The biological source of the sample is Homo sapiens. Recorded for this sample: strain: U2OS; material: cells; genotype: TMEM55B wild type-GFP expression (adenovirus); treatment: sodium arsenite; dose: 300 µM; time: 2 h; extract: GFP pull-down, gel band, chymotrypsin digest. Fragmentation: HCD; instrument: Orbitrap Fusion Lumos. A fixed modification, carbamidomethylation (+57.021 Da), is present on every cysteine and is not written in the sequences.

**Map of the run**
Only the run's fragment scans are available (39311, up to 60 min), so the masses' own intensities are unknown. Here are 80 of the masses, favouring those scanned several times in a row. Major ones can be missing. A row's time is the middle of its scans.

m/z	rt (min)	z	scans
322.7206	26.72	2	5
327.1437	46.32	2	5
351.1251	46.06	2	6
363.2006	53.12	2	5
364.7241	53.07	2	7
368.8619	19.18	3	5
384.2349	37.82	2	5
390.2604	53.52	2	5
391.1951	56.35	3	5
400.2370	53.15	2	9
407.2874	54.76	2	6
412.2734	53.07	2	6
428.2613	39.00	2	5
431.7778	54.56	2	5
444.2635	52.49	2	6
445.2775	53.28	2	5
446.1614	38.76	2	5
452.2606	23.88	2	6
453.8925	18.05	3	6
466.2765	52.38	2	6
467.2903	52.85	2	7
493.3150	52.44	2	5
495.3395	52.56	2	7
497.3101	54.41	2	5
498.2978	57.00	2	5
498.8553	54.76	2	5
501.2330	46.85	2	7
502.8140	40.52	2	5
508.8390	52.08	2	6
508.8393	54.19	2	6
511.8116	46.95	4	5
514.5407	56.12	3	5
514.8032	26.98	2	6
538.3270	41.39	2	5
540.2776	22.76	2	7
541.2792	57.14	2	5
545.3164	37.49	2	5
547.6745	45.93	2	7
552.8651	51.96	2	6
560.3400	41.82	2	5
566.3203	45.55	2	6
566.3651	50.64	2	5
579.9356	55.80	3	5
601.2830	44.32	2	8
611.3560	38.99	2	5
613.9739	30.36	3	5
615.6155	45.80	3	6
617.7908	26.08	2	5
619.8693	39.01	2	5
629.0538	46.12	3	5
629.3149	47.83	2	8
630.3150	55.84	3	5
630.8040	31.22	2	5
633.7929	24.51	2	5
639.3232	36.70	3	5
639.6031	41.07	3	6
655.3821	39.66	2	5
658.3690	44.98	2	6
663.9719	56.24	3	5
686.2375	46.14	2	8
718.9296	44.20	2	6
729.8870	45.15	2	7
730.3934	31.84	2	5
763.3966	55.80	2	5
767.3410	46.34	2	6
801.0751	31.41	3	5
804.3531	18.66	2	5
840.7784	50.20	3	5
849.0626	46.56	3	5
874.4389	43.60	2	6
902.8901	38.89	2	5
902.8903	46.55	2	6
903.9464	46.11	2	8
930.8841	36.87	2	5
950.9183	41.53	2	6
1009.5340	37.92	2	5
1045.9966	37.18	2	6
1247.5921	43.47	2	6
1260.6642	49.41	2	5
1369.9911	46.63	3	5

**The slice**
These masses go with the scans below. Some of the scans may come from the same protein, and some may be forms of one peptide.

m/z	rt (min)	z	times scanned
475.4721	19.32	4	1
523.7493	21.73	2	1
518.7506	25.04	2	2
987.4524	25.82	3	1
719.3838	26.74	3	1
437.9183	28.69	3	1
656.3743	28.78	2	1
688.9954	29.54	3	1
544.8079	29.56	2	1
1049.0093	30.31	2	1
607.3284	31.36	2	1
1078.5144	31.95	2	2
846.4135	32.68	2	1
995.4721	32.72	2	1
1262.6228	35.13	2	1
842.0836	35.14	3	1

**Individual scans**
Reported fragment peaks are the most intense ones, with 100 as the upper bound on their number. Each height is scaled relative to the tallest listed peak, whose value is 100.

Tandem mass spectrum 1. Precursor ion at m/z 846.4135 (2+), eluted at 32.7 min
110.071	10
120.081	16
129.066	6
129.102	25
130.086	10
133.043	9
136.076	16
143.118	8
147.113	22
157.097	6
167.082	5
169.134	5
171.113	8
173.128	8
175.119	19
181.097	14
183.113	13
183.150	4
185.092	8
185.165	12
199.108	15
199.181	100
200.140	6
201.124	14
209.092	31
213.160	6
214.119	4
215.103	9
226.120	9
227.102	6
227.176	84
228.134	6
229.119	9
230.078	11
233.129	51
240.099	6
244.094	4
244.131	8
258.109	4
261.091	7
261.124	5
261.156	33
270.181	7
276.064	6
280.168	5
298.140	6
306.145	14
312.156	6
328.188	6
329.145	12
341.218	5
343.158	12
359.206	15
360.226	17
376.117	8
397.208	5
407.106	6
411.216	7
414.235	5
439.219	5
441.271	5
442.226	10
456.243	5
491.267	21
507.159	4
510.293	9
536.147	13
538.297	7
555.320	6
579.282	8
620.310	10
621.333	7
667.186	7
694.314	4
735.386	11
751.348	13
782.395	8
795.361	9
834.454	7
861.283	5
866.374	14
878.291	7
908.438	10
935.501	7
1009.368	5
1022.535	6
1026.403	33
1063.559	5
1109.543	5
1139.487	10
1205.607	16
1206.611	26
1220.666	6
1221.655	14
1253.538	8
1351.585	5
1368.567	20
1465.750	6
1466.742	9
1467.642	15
Candidate sequences:
* EPPYPSILTDATMEK, fairly confident
From: Pleckstrin homology domain-containing family M member 2 (PLEKHM2, Q8IWE5)
Explained peaks:
209.092 → b2-H2O
129.102 → y1-H2O
147.113 → y1
136.076 → immonium Y
1205.607 → y11
199.108 → a2
306.145 → b3-H2O
908.438 → y8
130.086 → y1-NH3
1466.742 → y13 M+1
795.361 → y7
579.282 → y5
227.102 → b2
1465.750 → y13
694.314 → y6

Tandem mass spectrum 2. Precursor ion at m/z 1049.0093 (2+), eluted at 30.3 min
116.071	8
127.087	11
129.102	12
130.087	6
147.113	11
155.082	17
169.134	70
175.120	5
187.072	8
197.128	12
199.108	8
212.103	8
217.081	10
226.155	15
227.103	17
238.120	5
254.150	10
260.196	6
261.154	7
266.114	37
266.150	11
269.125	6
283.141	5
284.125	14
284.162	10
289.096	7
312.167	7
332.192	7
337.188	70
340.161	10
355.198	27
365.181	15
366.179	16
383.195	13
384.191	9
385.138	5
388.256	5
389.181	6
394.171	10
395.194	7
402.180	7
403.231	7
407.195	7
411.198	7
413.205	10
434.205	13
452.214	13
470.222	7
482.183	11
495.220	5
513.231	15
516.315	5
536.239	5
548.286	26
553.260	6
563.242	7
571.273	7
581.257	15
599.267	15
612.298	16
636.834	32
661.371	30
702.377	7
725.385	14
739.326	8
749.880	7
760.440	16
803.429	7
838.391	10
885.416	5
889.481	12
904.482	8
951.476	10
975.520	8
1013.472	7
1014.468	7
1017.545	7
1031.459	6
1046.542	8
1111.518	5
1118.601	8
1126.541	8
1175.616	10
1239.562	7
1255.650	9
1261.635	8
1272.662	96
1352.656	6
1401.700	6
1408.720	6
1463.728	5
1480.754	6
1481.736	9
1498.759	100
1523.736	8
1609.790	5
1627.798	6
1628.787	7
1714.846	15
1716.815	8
Candidate sequences:
* EGPVSEPEPGTQEVLCQLK, confident
From: Pleckstrin homology domain-containing family M member 2 (PLEKHM2, Q8IWE5)
Explained peaks:
1498.759 → y13
1272.662 → y11
169.134 → internal PV-CO
266.114 → b3-H2O
636.834 → y11²⁺
661.371 → y5
355.198 → a4
548.286 → y4
155.082 → internal GP
227.103 → internal EP
612.298 → internal PGTQEV
760.440 → y6
1714.846 → y15
365.181 → b4-H2O
513.231 → internal PGTQE
581.257 → b6-H2O
599.267 → b6
284.125 → b3
452.214 → b5-H2O
383.195 → b4
197.128 → internal PV
129.102 → y1-H2O
889.481 → y7
266.150 → internal PVS-H2O
147.113 → y1
127.087 → internal GP-CO
413.205 → internal PVSE
254.150 → internal GPV
1175.616 → y10
284.162 → internal PVS
217.081 → internal SE
1481.736 → y13-NH3
384.191 → internal PGTQ
1255.650 → y11-NH3
199.108 → internal EP-CO
187.072 → b2
1118.601 → y9
1017.545 → y8
470.222 → b5
402.180 → internal LCQ
749.880 → y13²⁺
571.273 → a6
289.096 → internal CQ
1628.787 → y14 M+1
260.196 → y2
1627.798 → y14
1401.700 → y12
1480.754 → y13-H2O
130.087 → y1-NH3
388.256 → y3
1609.790 → y14-H2O

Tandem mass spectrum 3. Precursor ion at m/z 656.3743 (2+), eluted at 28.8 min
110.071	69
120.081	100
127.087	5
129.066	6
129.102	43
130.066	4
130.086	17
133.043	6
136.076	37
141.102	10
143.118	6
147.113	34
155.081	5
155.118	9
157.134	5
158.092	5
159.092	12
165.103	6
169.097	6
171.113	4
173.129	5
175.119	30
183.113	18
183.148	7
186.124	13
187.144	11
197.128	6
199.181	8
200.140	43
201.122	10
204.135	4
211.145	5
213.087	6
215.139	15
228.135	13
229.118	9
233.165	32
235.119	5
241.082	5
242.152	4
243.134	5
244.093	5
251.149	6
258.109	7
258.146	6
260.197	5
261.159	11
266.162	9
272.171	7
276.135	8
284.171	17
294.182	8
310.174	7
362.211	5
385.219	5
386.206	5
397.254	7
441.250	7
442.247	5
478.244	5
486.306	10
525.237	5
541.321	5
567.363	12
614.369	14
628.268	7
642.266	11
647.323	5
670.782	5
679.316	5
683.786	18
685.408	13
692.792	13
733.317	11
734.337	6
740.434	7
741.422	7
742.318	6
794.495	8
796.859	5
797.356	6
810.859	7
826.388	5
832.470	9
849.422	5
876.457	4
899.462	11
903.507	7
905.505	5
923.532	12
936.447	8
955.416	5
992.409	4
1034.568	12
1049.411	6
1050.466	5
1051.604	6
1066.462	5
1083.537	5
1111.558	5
Candidate sequences:
* LFQENLGLLHK, confident
From: Pleckstrin homology domain-containing family M member 2 (PLEKHM2, Q8IWE5)
Explained peaks:
120.081 → immonium F
110.071 → immonium H
129.102 → y1-H2O
147.113 → y1
233.165 → a2
284.171 → y2
130.086 → y1-NH3
923.532 → y8
1034.568 → y9-NH3
567.363 → y5
261.159 → b2
266.162 → y2-H2O
794.495 → y7
397.254 → y3
1051.604 → y9
905.505 → y8-H2O

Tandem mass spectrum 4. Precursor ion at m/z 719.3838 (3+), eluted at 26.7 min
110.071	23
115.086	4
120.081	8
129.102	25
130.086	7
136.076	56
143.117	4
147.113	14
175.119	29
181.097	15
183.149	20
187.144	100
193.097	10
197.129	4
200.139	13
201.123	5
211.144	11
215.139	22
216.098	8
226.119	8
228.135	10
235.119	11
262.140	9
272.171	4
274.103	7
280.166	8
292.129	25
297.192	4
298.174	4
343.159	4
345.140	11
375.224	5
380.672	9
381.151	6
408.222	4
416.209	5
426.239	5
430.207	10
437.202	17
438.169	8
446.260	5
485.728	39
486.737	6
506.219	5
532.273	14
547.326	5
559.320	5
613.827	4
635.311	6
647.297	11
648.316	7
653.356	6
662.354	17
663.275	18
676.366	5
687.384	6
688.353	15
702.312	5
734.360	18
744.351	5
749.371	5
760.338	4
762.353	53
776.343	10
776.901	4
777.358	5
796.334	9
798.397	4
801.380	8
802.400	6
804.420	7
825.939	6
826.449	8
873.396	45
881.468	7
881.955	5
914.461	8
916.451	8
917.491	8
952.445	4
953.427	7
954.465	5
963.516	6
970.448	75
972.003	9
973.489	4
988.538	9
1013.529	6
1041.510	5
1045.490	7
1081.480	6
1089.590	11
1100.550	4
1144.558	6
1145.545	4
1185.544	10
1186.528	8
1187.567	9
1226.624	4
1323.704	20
Candidate sequences:
* TIYQVDLPHTAIQEASNKK, confident
From: Pleckstrin homology domain-containing family M member 2 (PLEKHM2, Q8IWE5)
Explained peaks:
187.144 → a2
136.076 → immonium Y
129.102 → y1-H2O
110.071 → immonium H
215.139 → b2
1323.704 → y12
662.354 → y12²⁺
147.113 → y1
1089.590 → y10
988.538 → y9
917.491 → y8
804.420 → y7
130.086 → y1-NH3
881.468 → y16-NH3²⁺
653.356 → y12-H2O²⁺
825.939 → y15²⁺
547.326 → y5
676.366 → y6
197.129 → b2-H2O
613.827 → y11²⁺
343.159 → internal QVD
Likely co-fragmented peptide: GGEHGPQVPLSQPPEDELDR (3+), giving y1 175.119, b4 381.151, b5 438.169, y4 532.273, y5 647.297, b8 762.353, y6 776.343, y7 873.396, y8 970.448, y10 1185.544

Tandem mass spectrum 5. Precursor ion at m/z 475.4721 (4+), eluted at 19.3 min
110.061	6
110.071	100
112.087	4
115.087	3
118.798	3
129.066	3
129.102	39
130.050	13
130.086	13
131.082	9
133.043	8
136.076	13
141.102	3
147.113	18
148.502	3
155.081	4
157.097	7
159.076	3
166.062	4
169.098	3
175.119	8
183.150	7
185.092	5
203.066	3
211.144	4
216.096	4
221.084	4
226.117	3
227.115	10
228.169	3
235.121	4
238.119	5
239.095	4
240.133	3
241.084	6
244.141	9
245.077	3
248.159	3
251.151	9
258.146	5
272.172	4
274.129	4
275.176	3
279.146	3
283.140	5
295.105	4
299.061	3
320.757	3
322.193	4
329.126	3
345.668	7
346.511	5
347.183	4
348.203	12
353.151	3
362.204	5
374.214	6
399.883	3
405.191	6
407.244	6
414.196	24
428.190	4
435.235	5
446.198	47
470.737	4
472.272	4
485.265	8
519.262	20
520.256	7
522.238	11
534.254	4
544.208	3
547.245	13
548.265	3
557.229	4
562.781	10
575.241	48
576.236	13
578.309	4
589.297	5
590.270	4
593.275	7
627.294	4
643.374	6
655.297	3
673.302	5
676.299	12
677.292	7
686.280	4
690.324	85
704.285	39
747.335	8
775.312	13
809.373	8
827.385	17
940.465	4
Candidate sequences:
* SRSDEEASPLHPACSQK, confident
From: Pleckstrin homology domain-containing family M member 2 (PLEKHM2, Q8IWE5)
Explained peaks:
110.071 → immonium H
690.324 → y6
575.241 → b5
446.198 → b4
704.285 → b6
129.102 → y1-H2O
414.196 → y7²⁺
519.262 → y9²⁺
147.113 → y1
827.385 → y7
547.245 → a5
775.312 → b7
130.086 → y1-NH3
576.236 → y5-NH3
348.203 → internal PLH
522.238 → y4
562.781 → y10²⁺
227.115 → b2-NH3
131.082 → internal AS-CO
244.141 → b2
251.151 → internal LH
133.043 → immonium C(cam)
809.373 → y7-H2O
183.150 → internal PL-CO
345.668 → y6²⁺
157.097 → internal SP-CO
593.275 → y5
405.191 → y7-H2O²⁺
673.302 → y6-NH3
185.092 → internal SP
589.297 → y11-H2O²⁺
346.511 → y9³⁺
258.146 → y2-NH3
435.235 → internal SPLH
362.204 → y3
235.121 → internal HP
940.465 → y8
428.190 → b4-H2O
686.280 → b6-H2O
112.087 → immonium R-NH3
216.096 → internal SQ
211.144 → internal PL
557.229 → b5-H2O
470.737 → y8²⁺
141.102 → internal PA-CO
329.126 → internal PAC
245.077 → internal DE
169.098 → internal PA
203.066 → internal SD
159.076 → internal AS
275.176 → y2

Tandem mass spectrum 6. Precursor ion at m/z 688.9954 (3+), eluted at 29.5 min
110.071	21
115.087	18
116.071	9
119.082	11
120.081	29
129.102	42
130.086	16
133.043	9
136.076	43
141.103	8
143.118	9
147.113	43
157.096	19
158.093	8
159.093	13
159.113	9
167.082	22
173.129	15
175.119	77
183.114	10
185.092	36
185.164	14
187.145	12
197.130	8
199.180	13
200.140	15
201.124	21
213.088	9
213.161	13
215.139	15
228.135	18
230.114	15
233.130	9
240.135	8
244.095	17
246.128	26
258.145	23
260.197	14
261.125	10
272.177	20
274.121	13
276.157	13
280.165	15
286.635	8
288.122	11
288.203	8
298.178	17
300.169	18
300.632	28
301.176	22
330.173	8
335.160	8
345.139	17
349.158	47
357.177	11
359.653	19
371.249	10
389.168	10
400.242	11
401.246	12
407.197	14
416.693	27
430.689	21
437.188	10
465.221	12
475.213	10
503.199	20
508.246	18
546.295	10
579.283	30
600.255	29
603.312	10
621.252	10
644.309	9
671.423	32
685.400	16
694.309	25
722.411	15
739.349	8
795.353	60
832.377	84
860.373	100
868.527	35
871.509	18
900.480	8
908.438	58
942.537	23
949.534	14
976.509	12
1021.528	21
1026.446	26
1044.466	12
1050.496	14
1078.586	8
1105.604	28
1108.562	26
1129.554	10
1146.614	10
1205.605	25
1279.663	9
Compared with scan 1, the neutral mass is about 373.15 Da heavier. The peaks in common include scan 1's y1, y5, y6, y7, y8 and y11. Moved by the same mass: scan 1's b2 to 600.255 (b5 here).
Candidate sequences:
* GCREPPYPSILTDATMEK, confident
From: Pleckstrin homology domain-containing family M member 2 (PLEKHM2, Q8IWE5)
Explained peaks:
860.373 → b7
832.377 → a7
795.353 → y7
908.438 → y8
349.158 → b6²⁺
147.113 → y1
136.076 → immonium Y
129.102 → y1-H2O
579.283 → y5
600.255 → b5
300.632 → b5²⁺
1026.446 → b9-H2O
1108.562 → y10
694.309 → y6
1205.605 → y11
258.145 → y2-H2O
430.689 → b7²⁺
1021.528 → y9
503.199 → b4
508.246 → y4
298.178 → internal PSI
130.086 → y1-NH3
280.165 → internal PSI-H2O
407.197 → y3
276.157 → y2
1044.466 → b9
288.122 → internal TDA
603.312 → y11²⁺
389.168 → y7-H2O²⁺
133.043 → immonium C(cam)
Likely co-fragmented peptide: CLYASVLTAQPR (2+), giving y1 175.119, b2 274.121, b3 437.188, y6 685.400, y9 942.537, y10 1105.604

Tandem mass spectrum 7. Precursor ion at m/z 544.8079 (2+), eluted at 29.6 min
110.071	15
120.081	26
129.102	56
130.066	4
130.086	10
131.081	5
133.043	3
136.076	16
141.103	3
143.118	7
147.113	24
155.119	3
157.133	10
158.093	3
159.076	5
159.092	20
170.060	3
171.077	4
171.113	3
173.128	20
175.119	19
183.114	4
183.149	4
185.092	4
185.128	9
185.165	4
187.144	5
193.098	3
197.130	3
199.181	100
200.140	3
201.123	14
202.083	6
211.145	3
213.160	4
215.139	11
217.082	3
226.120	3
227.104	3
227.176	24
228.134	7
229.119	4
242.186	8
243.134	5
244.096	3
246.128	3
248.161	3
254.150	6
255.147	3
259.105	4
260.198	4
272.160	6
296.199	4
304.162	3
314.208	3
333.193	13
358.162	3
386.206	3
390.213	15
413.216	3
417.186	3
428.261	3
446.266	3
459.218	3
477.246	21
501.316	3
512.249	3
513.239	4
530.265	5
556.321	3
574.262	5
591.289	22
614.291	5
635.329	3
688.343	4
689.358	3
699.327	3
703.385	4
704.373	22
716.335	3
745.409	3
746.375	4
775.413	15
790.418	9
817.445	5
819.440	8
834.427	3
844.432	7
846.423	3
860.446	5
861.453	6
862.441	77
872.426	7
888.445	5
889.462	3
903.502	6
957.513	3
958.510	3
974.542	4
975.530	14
Candidate sequences:
* LLSALNSGWK, confident
From: Pleckstrin homology domain-containing family M member 2 (PLEKHM2, Q8IWE5)
Explained peaks:
199.181 → a2
862.441 → y8
129.102 → y1-H2O
147.113 → y1
227.176 → b2
591.289 → y5
704.373 → y6
477.246 → y4
173.128 → internal LS-CO
159.092 → immonium W
390.213 → y3
775.413 → y7
201.123 → internal LS
975.530 → y9
333.193 → y2
130.086 → y1-NH3
157.133 → internal AL-CO
185.128 → internal AL
844.432 → y8-H2O
228.134 → internal LN
254.150 → internal LSA-H2O
202.083 → internal NS
272.160 → internal LSA
159.076 → internal SA
574.262 → y5-NH3
131.081 → internal SA-CO
183.114 → internal LS-H2O
259.105 → internal NSG
296.199 → b3-H2O
958.510 → y9-H2O M+1
386.206 → internal SALN
957.513 → y9-H2O
200.140 → internal LN-CO
314.208 → b3

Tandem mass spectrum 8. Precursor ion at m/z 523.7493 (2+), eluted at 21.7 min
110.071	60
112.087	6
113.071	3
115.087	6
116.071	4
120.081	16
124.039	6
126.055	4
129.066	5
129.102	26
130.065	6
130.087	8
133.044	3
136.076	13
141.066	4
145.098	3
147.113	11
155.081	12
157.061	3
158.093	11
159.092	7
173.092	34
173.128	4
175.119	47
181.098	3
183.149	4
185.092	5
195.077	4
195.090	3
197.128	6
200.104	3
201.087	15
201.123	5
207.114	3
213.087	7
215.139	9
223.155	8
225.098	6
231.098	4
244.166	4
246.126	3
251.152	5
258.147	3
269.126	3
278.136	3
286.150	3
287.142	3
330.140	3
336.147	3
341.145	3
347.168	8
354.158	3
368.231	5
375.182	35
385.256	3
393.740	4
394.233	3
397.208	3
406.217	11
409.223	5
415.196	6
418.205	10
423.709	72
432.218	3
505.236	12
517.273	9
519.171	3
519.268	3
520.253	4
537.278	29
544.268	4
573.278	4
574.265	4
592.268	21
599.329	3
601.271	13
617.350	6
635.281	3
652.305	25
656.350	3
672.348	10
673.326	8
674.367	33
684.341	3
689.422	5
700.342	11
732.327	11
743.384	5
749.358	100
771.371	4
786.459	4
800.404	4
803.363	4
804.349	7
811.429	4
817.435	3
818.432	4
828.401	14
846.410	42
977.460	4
Candidate sequences:
* AEPPDQSFR, confident
From: Pleckstrin homology domain-containing family M member 2 (PLEKHM2, Q8IWE5)
Explained peaks:
749.358 → y6
423.709 → y7²⁺
175.119 → y1
846.410 → y7
375.182 → y6²⁺
173.092 → a2
537.278 → y4
652.305 → y5
120.081 → immonium F
201.087 → b2
828.401 → y7-H2O
158.093 → y1-NH3
732.327 → y6-NH3
213.087 → internal PD
415.196 → y7-NH3²⁺
112.087 → immonium R-NH3
185.092 → internal PD-CO
409.223 → y3
520.253 → y4-NH3
341.145 → internal PDQ
519.268 → y4-H2O
635.281 → y5-NH3

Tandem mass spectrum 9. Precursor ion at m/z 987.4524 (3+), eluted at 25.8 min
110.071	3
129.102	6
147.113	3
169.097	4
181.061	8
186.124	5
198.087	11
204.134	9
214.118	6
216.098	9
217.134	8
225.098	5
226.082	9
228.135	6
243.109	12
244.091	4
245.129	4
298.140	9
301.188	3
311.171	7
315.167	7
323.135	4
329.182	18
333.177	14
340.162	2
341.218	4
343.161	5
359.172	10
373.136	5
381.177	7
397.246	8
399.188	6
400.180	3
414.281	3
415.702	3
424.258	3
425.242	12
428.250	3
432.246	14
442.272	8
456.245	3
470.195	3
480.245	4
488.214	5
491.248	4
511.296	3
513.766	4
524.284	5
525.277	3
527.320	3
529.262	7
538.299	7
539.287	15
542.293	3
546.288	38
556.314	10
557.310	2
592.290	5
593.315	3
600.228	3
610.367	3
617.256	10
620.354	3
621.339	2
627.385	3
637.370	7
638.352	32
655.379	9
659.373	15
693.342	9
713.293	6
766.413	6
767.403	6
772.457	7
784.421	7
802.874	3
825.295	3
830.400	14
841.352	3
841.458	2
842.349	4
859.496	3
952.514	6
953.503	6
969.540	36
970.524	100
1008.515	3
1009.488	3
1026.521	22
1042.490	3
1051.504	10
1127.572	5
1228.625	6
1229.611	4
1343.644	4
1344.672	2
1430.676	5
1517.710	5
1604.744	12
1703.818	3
Candidate sequences:
* QNPFNEEPAETVSSSDTTPVHTTSQEK, confident
From: Pleckstrin homology domain-containing family M member 2 (PLEKHM2, Q8IWE5)
Explained peaks:
1026.521 → y9
830.400 → y7
1604.744 → y15
243.109 → b2
359.172 → internal NPF
1051.504 → y20²⁺
617.256 → internal PFNEE
298.140 → internal EPA
693.342 → y6
226.082 → b2-NH3
713.293 → b6-NH3
399.188 → internal PAET
129.102 → y1-H2O
1228.625 → y11
488.214 → internal PFNE
1517.710 → y14
1430.676 → y13
592.290 → y5
225.098 → b2-H2O
1127.572 → y10
373.136 → internal NEE
323.135 → b3-NH3
513.766 → y9²⁺
1343.644 → y12
491.248 → y4
415.702 → y7²⁺
147.113 → y1
841.352 → b7-H2O
802.874 → y15²⁺
1009.488 → y9-NH3
1703.818 → y16
110.071 → immonium H
1008.515 → y9-H2O
1042.490 → y20-H2O²⁺
340.162 → b3

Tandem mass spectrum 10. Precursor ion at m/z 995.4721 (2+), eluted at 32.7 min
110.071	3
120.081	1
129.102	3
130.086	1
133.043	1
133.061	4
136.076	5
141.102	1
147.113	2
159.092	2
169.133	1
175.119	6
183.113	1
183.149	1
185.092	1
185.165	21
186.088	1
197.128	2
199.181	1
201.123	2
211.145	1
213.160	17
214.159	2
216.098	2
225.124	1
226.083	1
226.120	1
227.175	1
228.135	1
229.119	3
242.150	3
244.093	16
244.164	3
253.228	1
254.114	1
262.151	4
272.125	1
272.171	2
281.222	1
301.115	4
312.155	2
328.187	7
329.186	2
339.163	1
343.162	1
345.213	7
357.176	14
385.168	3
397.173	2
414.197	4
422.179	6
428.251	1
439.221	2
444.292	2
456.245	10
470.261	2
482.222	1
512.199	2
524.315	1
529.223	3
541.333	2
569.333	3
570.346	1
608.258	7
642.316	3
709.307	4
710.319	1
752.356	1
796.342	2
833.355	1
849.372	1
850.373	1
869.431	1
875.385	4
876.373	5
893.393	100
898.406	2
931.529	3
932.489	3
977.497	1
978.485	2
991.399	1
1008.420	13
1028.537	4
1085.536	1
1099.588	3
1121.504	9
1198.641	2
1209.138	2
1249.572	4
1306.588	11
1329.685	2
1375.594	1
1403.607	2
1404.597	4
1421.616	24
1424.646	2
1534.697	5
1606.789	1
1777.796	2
Candidate sequences:
* VIDQLN(+0.98)GQLDPSTWCSR, confident
From: Pleckstrin homology domain-containing family M member 2 (PLEKHM2, Q8IWE5)
Explained peaks:
893.393 → y7
1421.616 → y12
185.165 → a2
213.160 → b2
244.093 → internal DQ
357.176 → internal IDQ
1008.420 → y8
1306.588 → y11
456.245 → b4
1121.504 → y9
328.187 → b3
608.258 → y4
422.179 → y3
175.119 → y1
1534.697 → y13
876.373 → y7-NH3
1249.572 → y10
262.151 → y2
414.197 → internal QLN(+0.98)G
875.385 → y7-H2O
709.307 → y5
301.115 → internal N(+0.98)GQ
1404.597 → y12-NH3
229.119 → internal ID
569.333 → b5
242.150 → internal QL
796.342 → y6
1403.607 → y12-H2O
470.261 → internal IDQL
216.098 → internal DQ-CO
541.333 → a5
1777.796 → y15
439.221 → b4-NH3
159.092 → immonium W
201.123 → internal ID-CO
133.043 → immonium C(cam)
991.399 → y8-NH3
869.431 → b8
186.088 → internal GQ
428.251 → a4
185.092 → internal PS

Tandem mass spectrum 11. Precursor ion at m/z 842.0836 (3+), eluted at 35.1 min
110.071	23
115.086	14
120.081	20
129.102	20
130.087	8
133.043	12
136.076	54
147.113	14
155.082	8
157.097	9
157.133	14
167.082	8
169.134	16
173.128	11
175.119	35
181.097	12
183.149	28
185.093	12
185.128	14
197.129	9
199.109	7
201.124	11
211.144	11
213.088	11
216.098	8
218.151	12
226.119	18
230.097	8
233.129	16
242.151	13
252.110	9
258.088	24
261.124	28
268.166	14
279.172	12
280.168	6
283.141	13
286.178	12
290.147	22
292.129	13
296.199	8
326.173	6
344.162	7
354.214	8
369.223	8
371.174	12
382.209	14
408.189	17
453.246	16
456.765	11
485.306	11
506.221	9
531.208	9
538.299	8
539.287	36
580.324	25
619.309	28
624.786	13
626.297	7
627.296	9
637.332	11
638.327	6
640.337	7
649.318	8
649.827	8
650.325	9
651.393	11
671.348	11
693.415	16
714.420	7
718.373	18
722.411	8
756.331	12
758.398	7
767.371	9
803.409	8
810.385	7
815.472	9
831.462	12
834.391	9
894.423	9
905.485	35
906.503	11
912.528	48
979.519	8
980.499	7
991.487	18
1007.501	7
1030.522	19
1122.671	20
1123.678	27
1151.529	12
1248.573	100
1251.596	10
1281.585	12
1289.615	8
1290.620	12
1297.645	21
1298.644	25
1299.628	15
Candidate sequences:
* GVIPQGVAPSPCIPCCLVLTDDR, confident
From: Pleckstrin homology domain-containing family M member 2 (PLEKHM2, Q8IWE5)
Explained peaks:
1248.573 → y10
175.119 → y1
619.309 → y5
290.147 → y2
129.102 → a2
991.487 → y8
718.373 → y6
453.246 → internal PQGVA
268.166 → internal VAP
382.209 → internal PQGV
624.786 → y10²⁺
283.141 → internal PQG
133.043 → immonium C(cam)
831.462 → y7
371.174 → internal PCI
1151.529 → y9
906.503 → b10
651.393 → b7
506.221 → y4
157.097 → b2
531.208 → internal CIPC
722.411 → b8
Likely co-fragmented peptide: LAQQYYLVYQEPIPTAQLVQR (3+), giving b2 185.128, b6 767.371, y7 815.472, y8 912.528, y10 1122.671

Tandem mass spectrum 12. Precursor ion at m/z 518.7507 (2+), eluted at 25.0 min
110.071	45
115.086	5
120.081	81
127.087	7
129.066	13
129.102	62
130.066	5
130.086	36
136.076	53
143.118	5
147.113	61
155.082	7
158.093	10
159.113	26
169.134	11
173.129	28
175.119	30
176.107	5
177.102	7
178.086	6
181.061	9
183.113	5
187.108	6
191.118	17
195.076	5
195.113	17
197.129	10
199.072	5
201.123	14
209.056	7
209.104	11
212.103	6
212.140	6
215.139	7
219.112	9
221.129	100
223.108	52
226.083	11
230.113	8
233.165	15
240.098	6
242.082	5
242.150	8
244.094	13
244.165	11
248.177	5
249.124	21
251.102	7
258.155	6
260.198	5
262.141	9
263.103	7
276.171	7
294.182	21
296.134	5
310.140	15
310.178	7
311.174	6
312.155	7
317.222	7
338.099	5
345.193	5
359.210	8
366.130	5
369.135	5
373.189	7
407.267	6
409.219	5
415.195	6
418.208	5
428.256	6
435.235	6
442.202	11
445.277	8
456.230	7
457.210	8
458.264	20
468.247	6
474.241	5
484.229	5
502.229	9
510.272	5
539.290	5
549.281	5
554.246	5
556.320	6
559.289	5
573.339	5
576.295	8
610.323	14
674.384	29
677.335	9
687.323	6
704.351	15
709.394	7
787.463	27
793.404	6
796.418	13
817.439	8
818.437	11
Candidate sequences:
* ENEEQLFK, fairly confident
From: Pleckstrin homology domain-containing family M member 2 (PLEKHM2, Q8IWE5)
Explained peaks:
120.081 → immonium F
129.102 → y1-H2O
147.113 → y1
130.086 → y1-NH3
294.182 → y2
244.094 → b2
226.083 → b2-H2O
276.171 → y2-H2O
407.267 → y3
793.404 → y6
Likely co-fragmented peptide: TFITQQGIK (2+), giving b2 249.124, y2 260.198, y3 317.222, y4 445.277, y5 573.339, y6 674.384

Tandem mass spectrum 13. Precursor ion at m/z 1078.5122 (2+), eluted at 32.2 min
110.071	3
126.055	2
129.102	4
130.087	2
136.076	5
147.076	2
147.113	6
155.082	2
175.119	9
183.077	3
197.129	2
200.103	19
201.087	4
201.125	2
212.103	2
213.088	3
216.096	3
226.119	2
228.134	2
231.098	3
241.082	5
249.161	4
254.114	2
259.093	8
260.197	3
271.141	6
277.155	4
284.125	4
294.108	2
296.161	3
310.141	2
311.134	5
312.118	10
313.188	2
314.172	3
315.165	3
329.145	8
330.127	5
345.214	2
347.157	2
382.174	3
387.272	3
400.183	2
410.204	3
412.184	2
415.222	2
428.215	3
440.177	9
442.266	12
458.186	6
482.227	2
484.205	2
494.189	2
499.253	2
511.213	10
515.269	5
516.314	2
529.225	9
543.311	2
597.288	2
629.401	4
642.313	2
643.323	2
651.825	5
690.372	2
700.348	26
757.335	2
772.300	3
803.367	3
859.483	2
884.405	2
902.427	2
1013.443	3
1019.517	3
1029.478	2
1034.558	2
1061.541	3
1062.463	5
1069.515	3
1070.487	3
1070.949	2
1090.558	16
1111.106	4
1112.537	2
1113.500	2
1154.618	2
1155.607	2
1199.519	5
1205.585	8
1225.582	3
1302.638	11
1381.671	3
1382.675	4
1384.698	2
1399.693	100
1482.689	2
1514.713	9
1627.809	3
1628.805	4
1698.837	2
Candidate sequences:
* EEAQALDPPDACTELEVIR, confident
From: Pleckstrin homology domain-containing family M member 2 (PLEKHM2, Q8IWE5)
Explained peaks:
1399.693 → y12
700.348 → y12²⁺
200.103 → internal AQ
1090.558 → y9
1302.638 → y11
511.213 → b5-H2O
312.118 → b3-H2O
1514.713 → y13
529.225 → b5
175.119 → y1
440.177 → b4-H2O
1205.585 → y10
259.093 → b2
329.145 → internal EAQ
458.186 → b4
271.141 → internal AQA
330.127 → b3
241.082 → b2-H2O
651.825 → y11²⁺
311.134 → internal EAQ-H2O
201.087 → internal EA
1382.675 → y12-NH3
629.401 → y5
284.125 → internal PDA
1628.805 → y14 M+1
1019.517 → y8
387.272 → y3
428.215 → internal QALD
1069.515 → parent-H2O²⁺
231.098 → a2
1381.671 → y12-H2O
213.088 → internal DP
183.077 → internal EA-H2O
1627.809 → y14
859.483 → y7
1698.837 → y15
310.141 → internal DPP
757.335 → b7
400.183 → internal EAQA
313.188 → internal QAL
516.314 → y4
642.313 → b6

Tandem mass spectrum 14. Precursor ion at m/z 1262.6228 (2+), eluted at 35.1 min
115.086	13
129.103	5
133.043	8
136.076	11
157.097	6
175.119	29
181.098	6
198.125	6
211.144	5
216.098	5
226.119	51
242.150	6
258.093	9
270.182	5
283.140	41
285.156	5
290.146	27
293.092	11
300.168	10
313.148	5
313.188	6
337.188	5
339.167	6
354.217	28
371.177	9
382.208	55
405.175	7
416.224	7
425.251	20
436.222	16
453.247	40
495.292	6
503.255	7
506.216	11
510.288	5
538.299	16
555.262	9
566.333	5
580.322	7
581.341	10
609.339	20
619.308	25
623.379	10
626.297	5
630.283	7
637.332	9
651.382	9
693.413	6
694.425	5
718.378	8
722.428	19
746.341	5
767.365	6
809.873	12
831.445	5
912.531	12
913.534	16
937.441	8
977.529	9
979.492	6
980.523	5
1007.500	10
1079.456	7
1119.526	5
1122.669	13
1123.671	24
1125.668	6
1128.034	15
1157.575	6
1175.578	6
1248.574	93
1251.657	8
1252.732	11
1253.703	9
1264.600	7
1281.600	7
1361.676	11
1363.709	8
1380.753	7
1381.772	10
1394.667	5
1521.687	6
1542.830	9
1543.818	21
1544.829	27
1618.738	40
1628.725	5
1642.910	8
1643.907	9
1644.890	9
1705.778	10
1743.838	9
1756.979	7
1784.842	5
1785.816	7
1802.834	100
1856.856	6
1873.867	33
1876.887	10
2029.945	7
Same neutral mass as scan 11, in a different charge state and at about the same time. Recurring here: that scan's b8, y1, y2, y4, y5, y6, y7 and y10.
Candidate sequences:
* GVIPQGVAPSPCIPCCLVLTDDR, confident
From: Pleckstrin homology domain-containing family M member 2 (PLEKHM2, Q8IWE5)
Explained peaks:
1802.834 → y15
1248.574 → y10
382.208 → internal PQGV
283.140 → internal PQG
453.247 → internal PQGVA
1618.738 → y13
1873.867 → y16
175.119 → y1
290.146 → y2
619.308 → y5
722.428 → b8
1128.034 → y20²⁺
809.873 → y13²⁺
1361.676 → y11
506.216 → y4
1705.778 → y14
651.382 → b7
555.262 → internal PSPCI
371.177 → internal PCI
718.378 → y6
937.441 → y16²⁺
133.043 → immonium C(cam)
2029.945 → y18
1785.816 → y15-NH3
405.175 → y3
495.292 → b5
1856.856 → y16-NH3
157.097 → b2
1175.578 → y21-H2O²⁺
1521.687 → y12
285.156 → internal QGV
1119.526 → y20-NH3²⁺
1784.842 → y15-H2O
129.103 → a2
831.445 → y7
270.182 → b3
694.425 → a8
Likely co-fragmented peptide: LAQQYYLVYQEPIPTAQLVQR (2+), giving b3 313.188, y8 912.531, y10 1122.669, y13 1542.830

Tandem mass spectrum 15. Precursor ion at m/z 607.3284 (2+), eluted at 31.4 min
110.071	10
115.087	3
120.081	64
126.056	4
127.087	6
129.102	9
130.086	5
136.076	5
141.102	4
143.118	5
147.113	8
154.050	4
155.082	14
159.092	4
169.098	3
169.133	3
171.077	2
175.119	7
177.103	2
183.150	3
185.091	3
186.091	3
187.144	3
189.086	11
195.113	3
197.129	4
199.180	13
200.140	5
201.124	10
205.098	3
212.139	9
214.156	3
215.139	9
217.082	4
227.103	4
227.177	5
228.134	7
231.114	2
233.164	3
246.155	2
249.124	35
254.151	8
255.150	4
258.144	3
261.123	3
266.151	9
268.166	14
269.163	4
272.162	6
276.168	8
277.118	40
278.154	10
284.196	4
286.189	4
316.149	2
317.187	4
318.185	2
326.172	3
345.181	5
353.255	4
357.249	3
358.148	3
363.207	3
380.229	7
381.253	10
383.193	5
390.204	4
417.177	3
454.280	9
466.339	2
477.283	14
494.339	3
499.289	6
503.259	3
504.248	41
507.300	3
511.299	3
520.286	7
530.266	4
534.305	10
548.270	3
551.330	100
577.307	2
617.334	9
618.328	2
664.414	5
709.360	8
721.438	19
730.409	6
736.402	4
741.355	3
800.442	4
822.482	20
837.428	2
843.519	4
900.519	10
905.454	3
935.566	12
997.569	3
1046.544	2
Candidate sequences:
* SEPGLLIPEMK, fairly confident
From: Pleckstrin homology domain-containing family M member 2 (PLEKHM2, Q8IWE5)
Explained peaks:
504.248 → y4
189.086 → a2
278.154 → y2
900.519 → y8
617.334 → y5
129.102 → y1-H2O
147.113 → y1
730.409 → y6
499.289 → y9²⁺
130.086 → y1-NH3
217.082 → b2
997.569 → y9
261.123 → y2-NH3

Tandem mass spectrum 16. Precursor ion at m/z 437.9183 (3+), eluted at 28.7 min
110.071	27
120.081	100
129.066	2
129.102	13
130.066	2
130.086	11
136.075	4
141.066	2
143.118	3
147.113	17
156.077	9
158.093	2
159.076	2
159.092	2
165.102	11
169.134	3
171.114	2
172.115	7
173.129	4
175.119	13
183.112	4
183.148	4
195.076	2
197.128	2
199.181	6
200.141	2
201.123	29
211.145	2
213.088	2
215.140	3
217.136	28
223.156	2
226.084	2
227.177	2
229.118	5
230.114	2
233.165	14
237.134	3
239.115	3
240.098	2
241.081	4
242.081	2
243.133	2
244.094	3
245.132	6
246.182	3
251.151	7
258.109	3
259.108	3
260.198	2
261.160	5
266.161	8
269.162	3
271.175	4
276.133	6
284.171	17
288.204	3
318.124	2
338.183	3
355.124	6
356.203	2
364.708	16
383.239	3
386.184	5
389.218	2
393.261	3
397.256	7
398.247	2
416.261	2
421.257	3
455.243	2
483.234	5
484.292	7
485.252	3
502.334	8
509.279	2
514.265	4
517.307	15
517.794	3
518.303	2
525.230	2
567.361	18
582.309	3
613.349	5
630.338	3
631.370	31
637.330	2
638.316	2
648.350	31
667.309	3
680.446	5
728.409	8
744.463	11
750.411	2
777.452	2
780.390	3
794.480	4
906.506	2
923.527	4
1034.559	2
The same neutral mass as scan 3, in a different charge state and at about the same time. Shared peaks include that scan's b2, y1, y2, y3, y5 and y8.
Candidate sequences:
* LFQENLGLLHK, confident
From: Pleckstrin homology domain-containing family M member 2 (PLEKHM2, Q8IWE5)
Explained peaks:
120.081 → immonium F
110.071 → immonium H
567.361 → y5
147.113 → y1
284.171 → y2
233.165 → a2
129.102 → y1-H2O
130.086 → y1-NH3
266.161 → y2-H2O
397.256 → y3
680.446 → y6
261.160 → b2
923.527 → y8
421.257 → internal GLLH
906.506 → y8-NH3
389.218 → b3
1034.559 → y9-NH3

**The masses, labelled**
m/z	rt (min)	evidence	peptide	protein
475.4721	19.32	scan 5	SRSDEEASPLHPACSQK	PLEKHM2
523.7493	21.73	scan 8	AEPPDQSFR	PLEKHM2
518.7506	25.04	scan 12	ENEEQLFK	PLEKHM2
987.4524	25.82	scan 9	QNPFNEEPAETVSSSDTTPVHTTSQEK	PLEKHM2
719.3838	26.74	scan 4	TIYQVDLPHTAIQEASNKK	PLEKHM2
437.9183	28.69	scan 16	LFQENLGLLHK	PLEKHM2
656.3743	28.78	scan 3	LFQENLGLLHK	PLEKHM2
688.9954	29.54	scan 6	GCREPPYPSILTDATMEK	PLEKHM2
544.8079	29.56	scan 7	LLSALNSGWK	PLEKHM2
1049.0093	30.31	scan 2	EGPVSEPEPGTQEVLCQLK	PLEKHM2
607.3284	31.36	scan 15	SEPGLLIPEMK	PLEKHM2
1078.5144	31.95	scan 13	EEAQALDPPDACTELEVIR	PLEKHM2
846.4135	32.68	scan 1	EPPYPSILTDATMEK	PLEKHM2
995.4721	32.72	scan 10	VIDQLN(+0.98)GQLDPSTWCSR	PLEKHM2
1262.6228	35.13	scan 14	GVIPQGVAPSPCIPCCLVLTDDR	PLEKHM2
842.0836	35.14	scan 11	GVIPQGVAPSPCIPCCLVLTDDR	PLEKHM2

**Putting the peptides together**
- Scans 1, 2, 3, 4, 5, 6, 7, 8, 9, 10, 11, 12, 13, 14, 15 and 16: 14 peptides of Pleckstrin homology domain-containing family M member 2 (PLEKHM2, Q8IWE5). These scans cover residues 112-122, 269-314, 327-343, 389-399, 413-438, 536-554, 603-610, 705-722, 875-897 and 961-989 of its 1019 residues.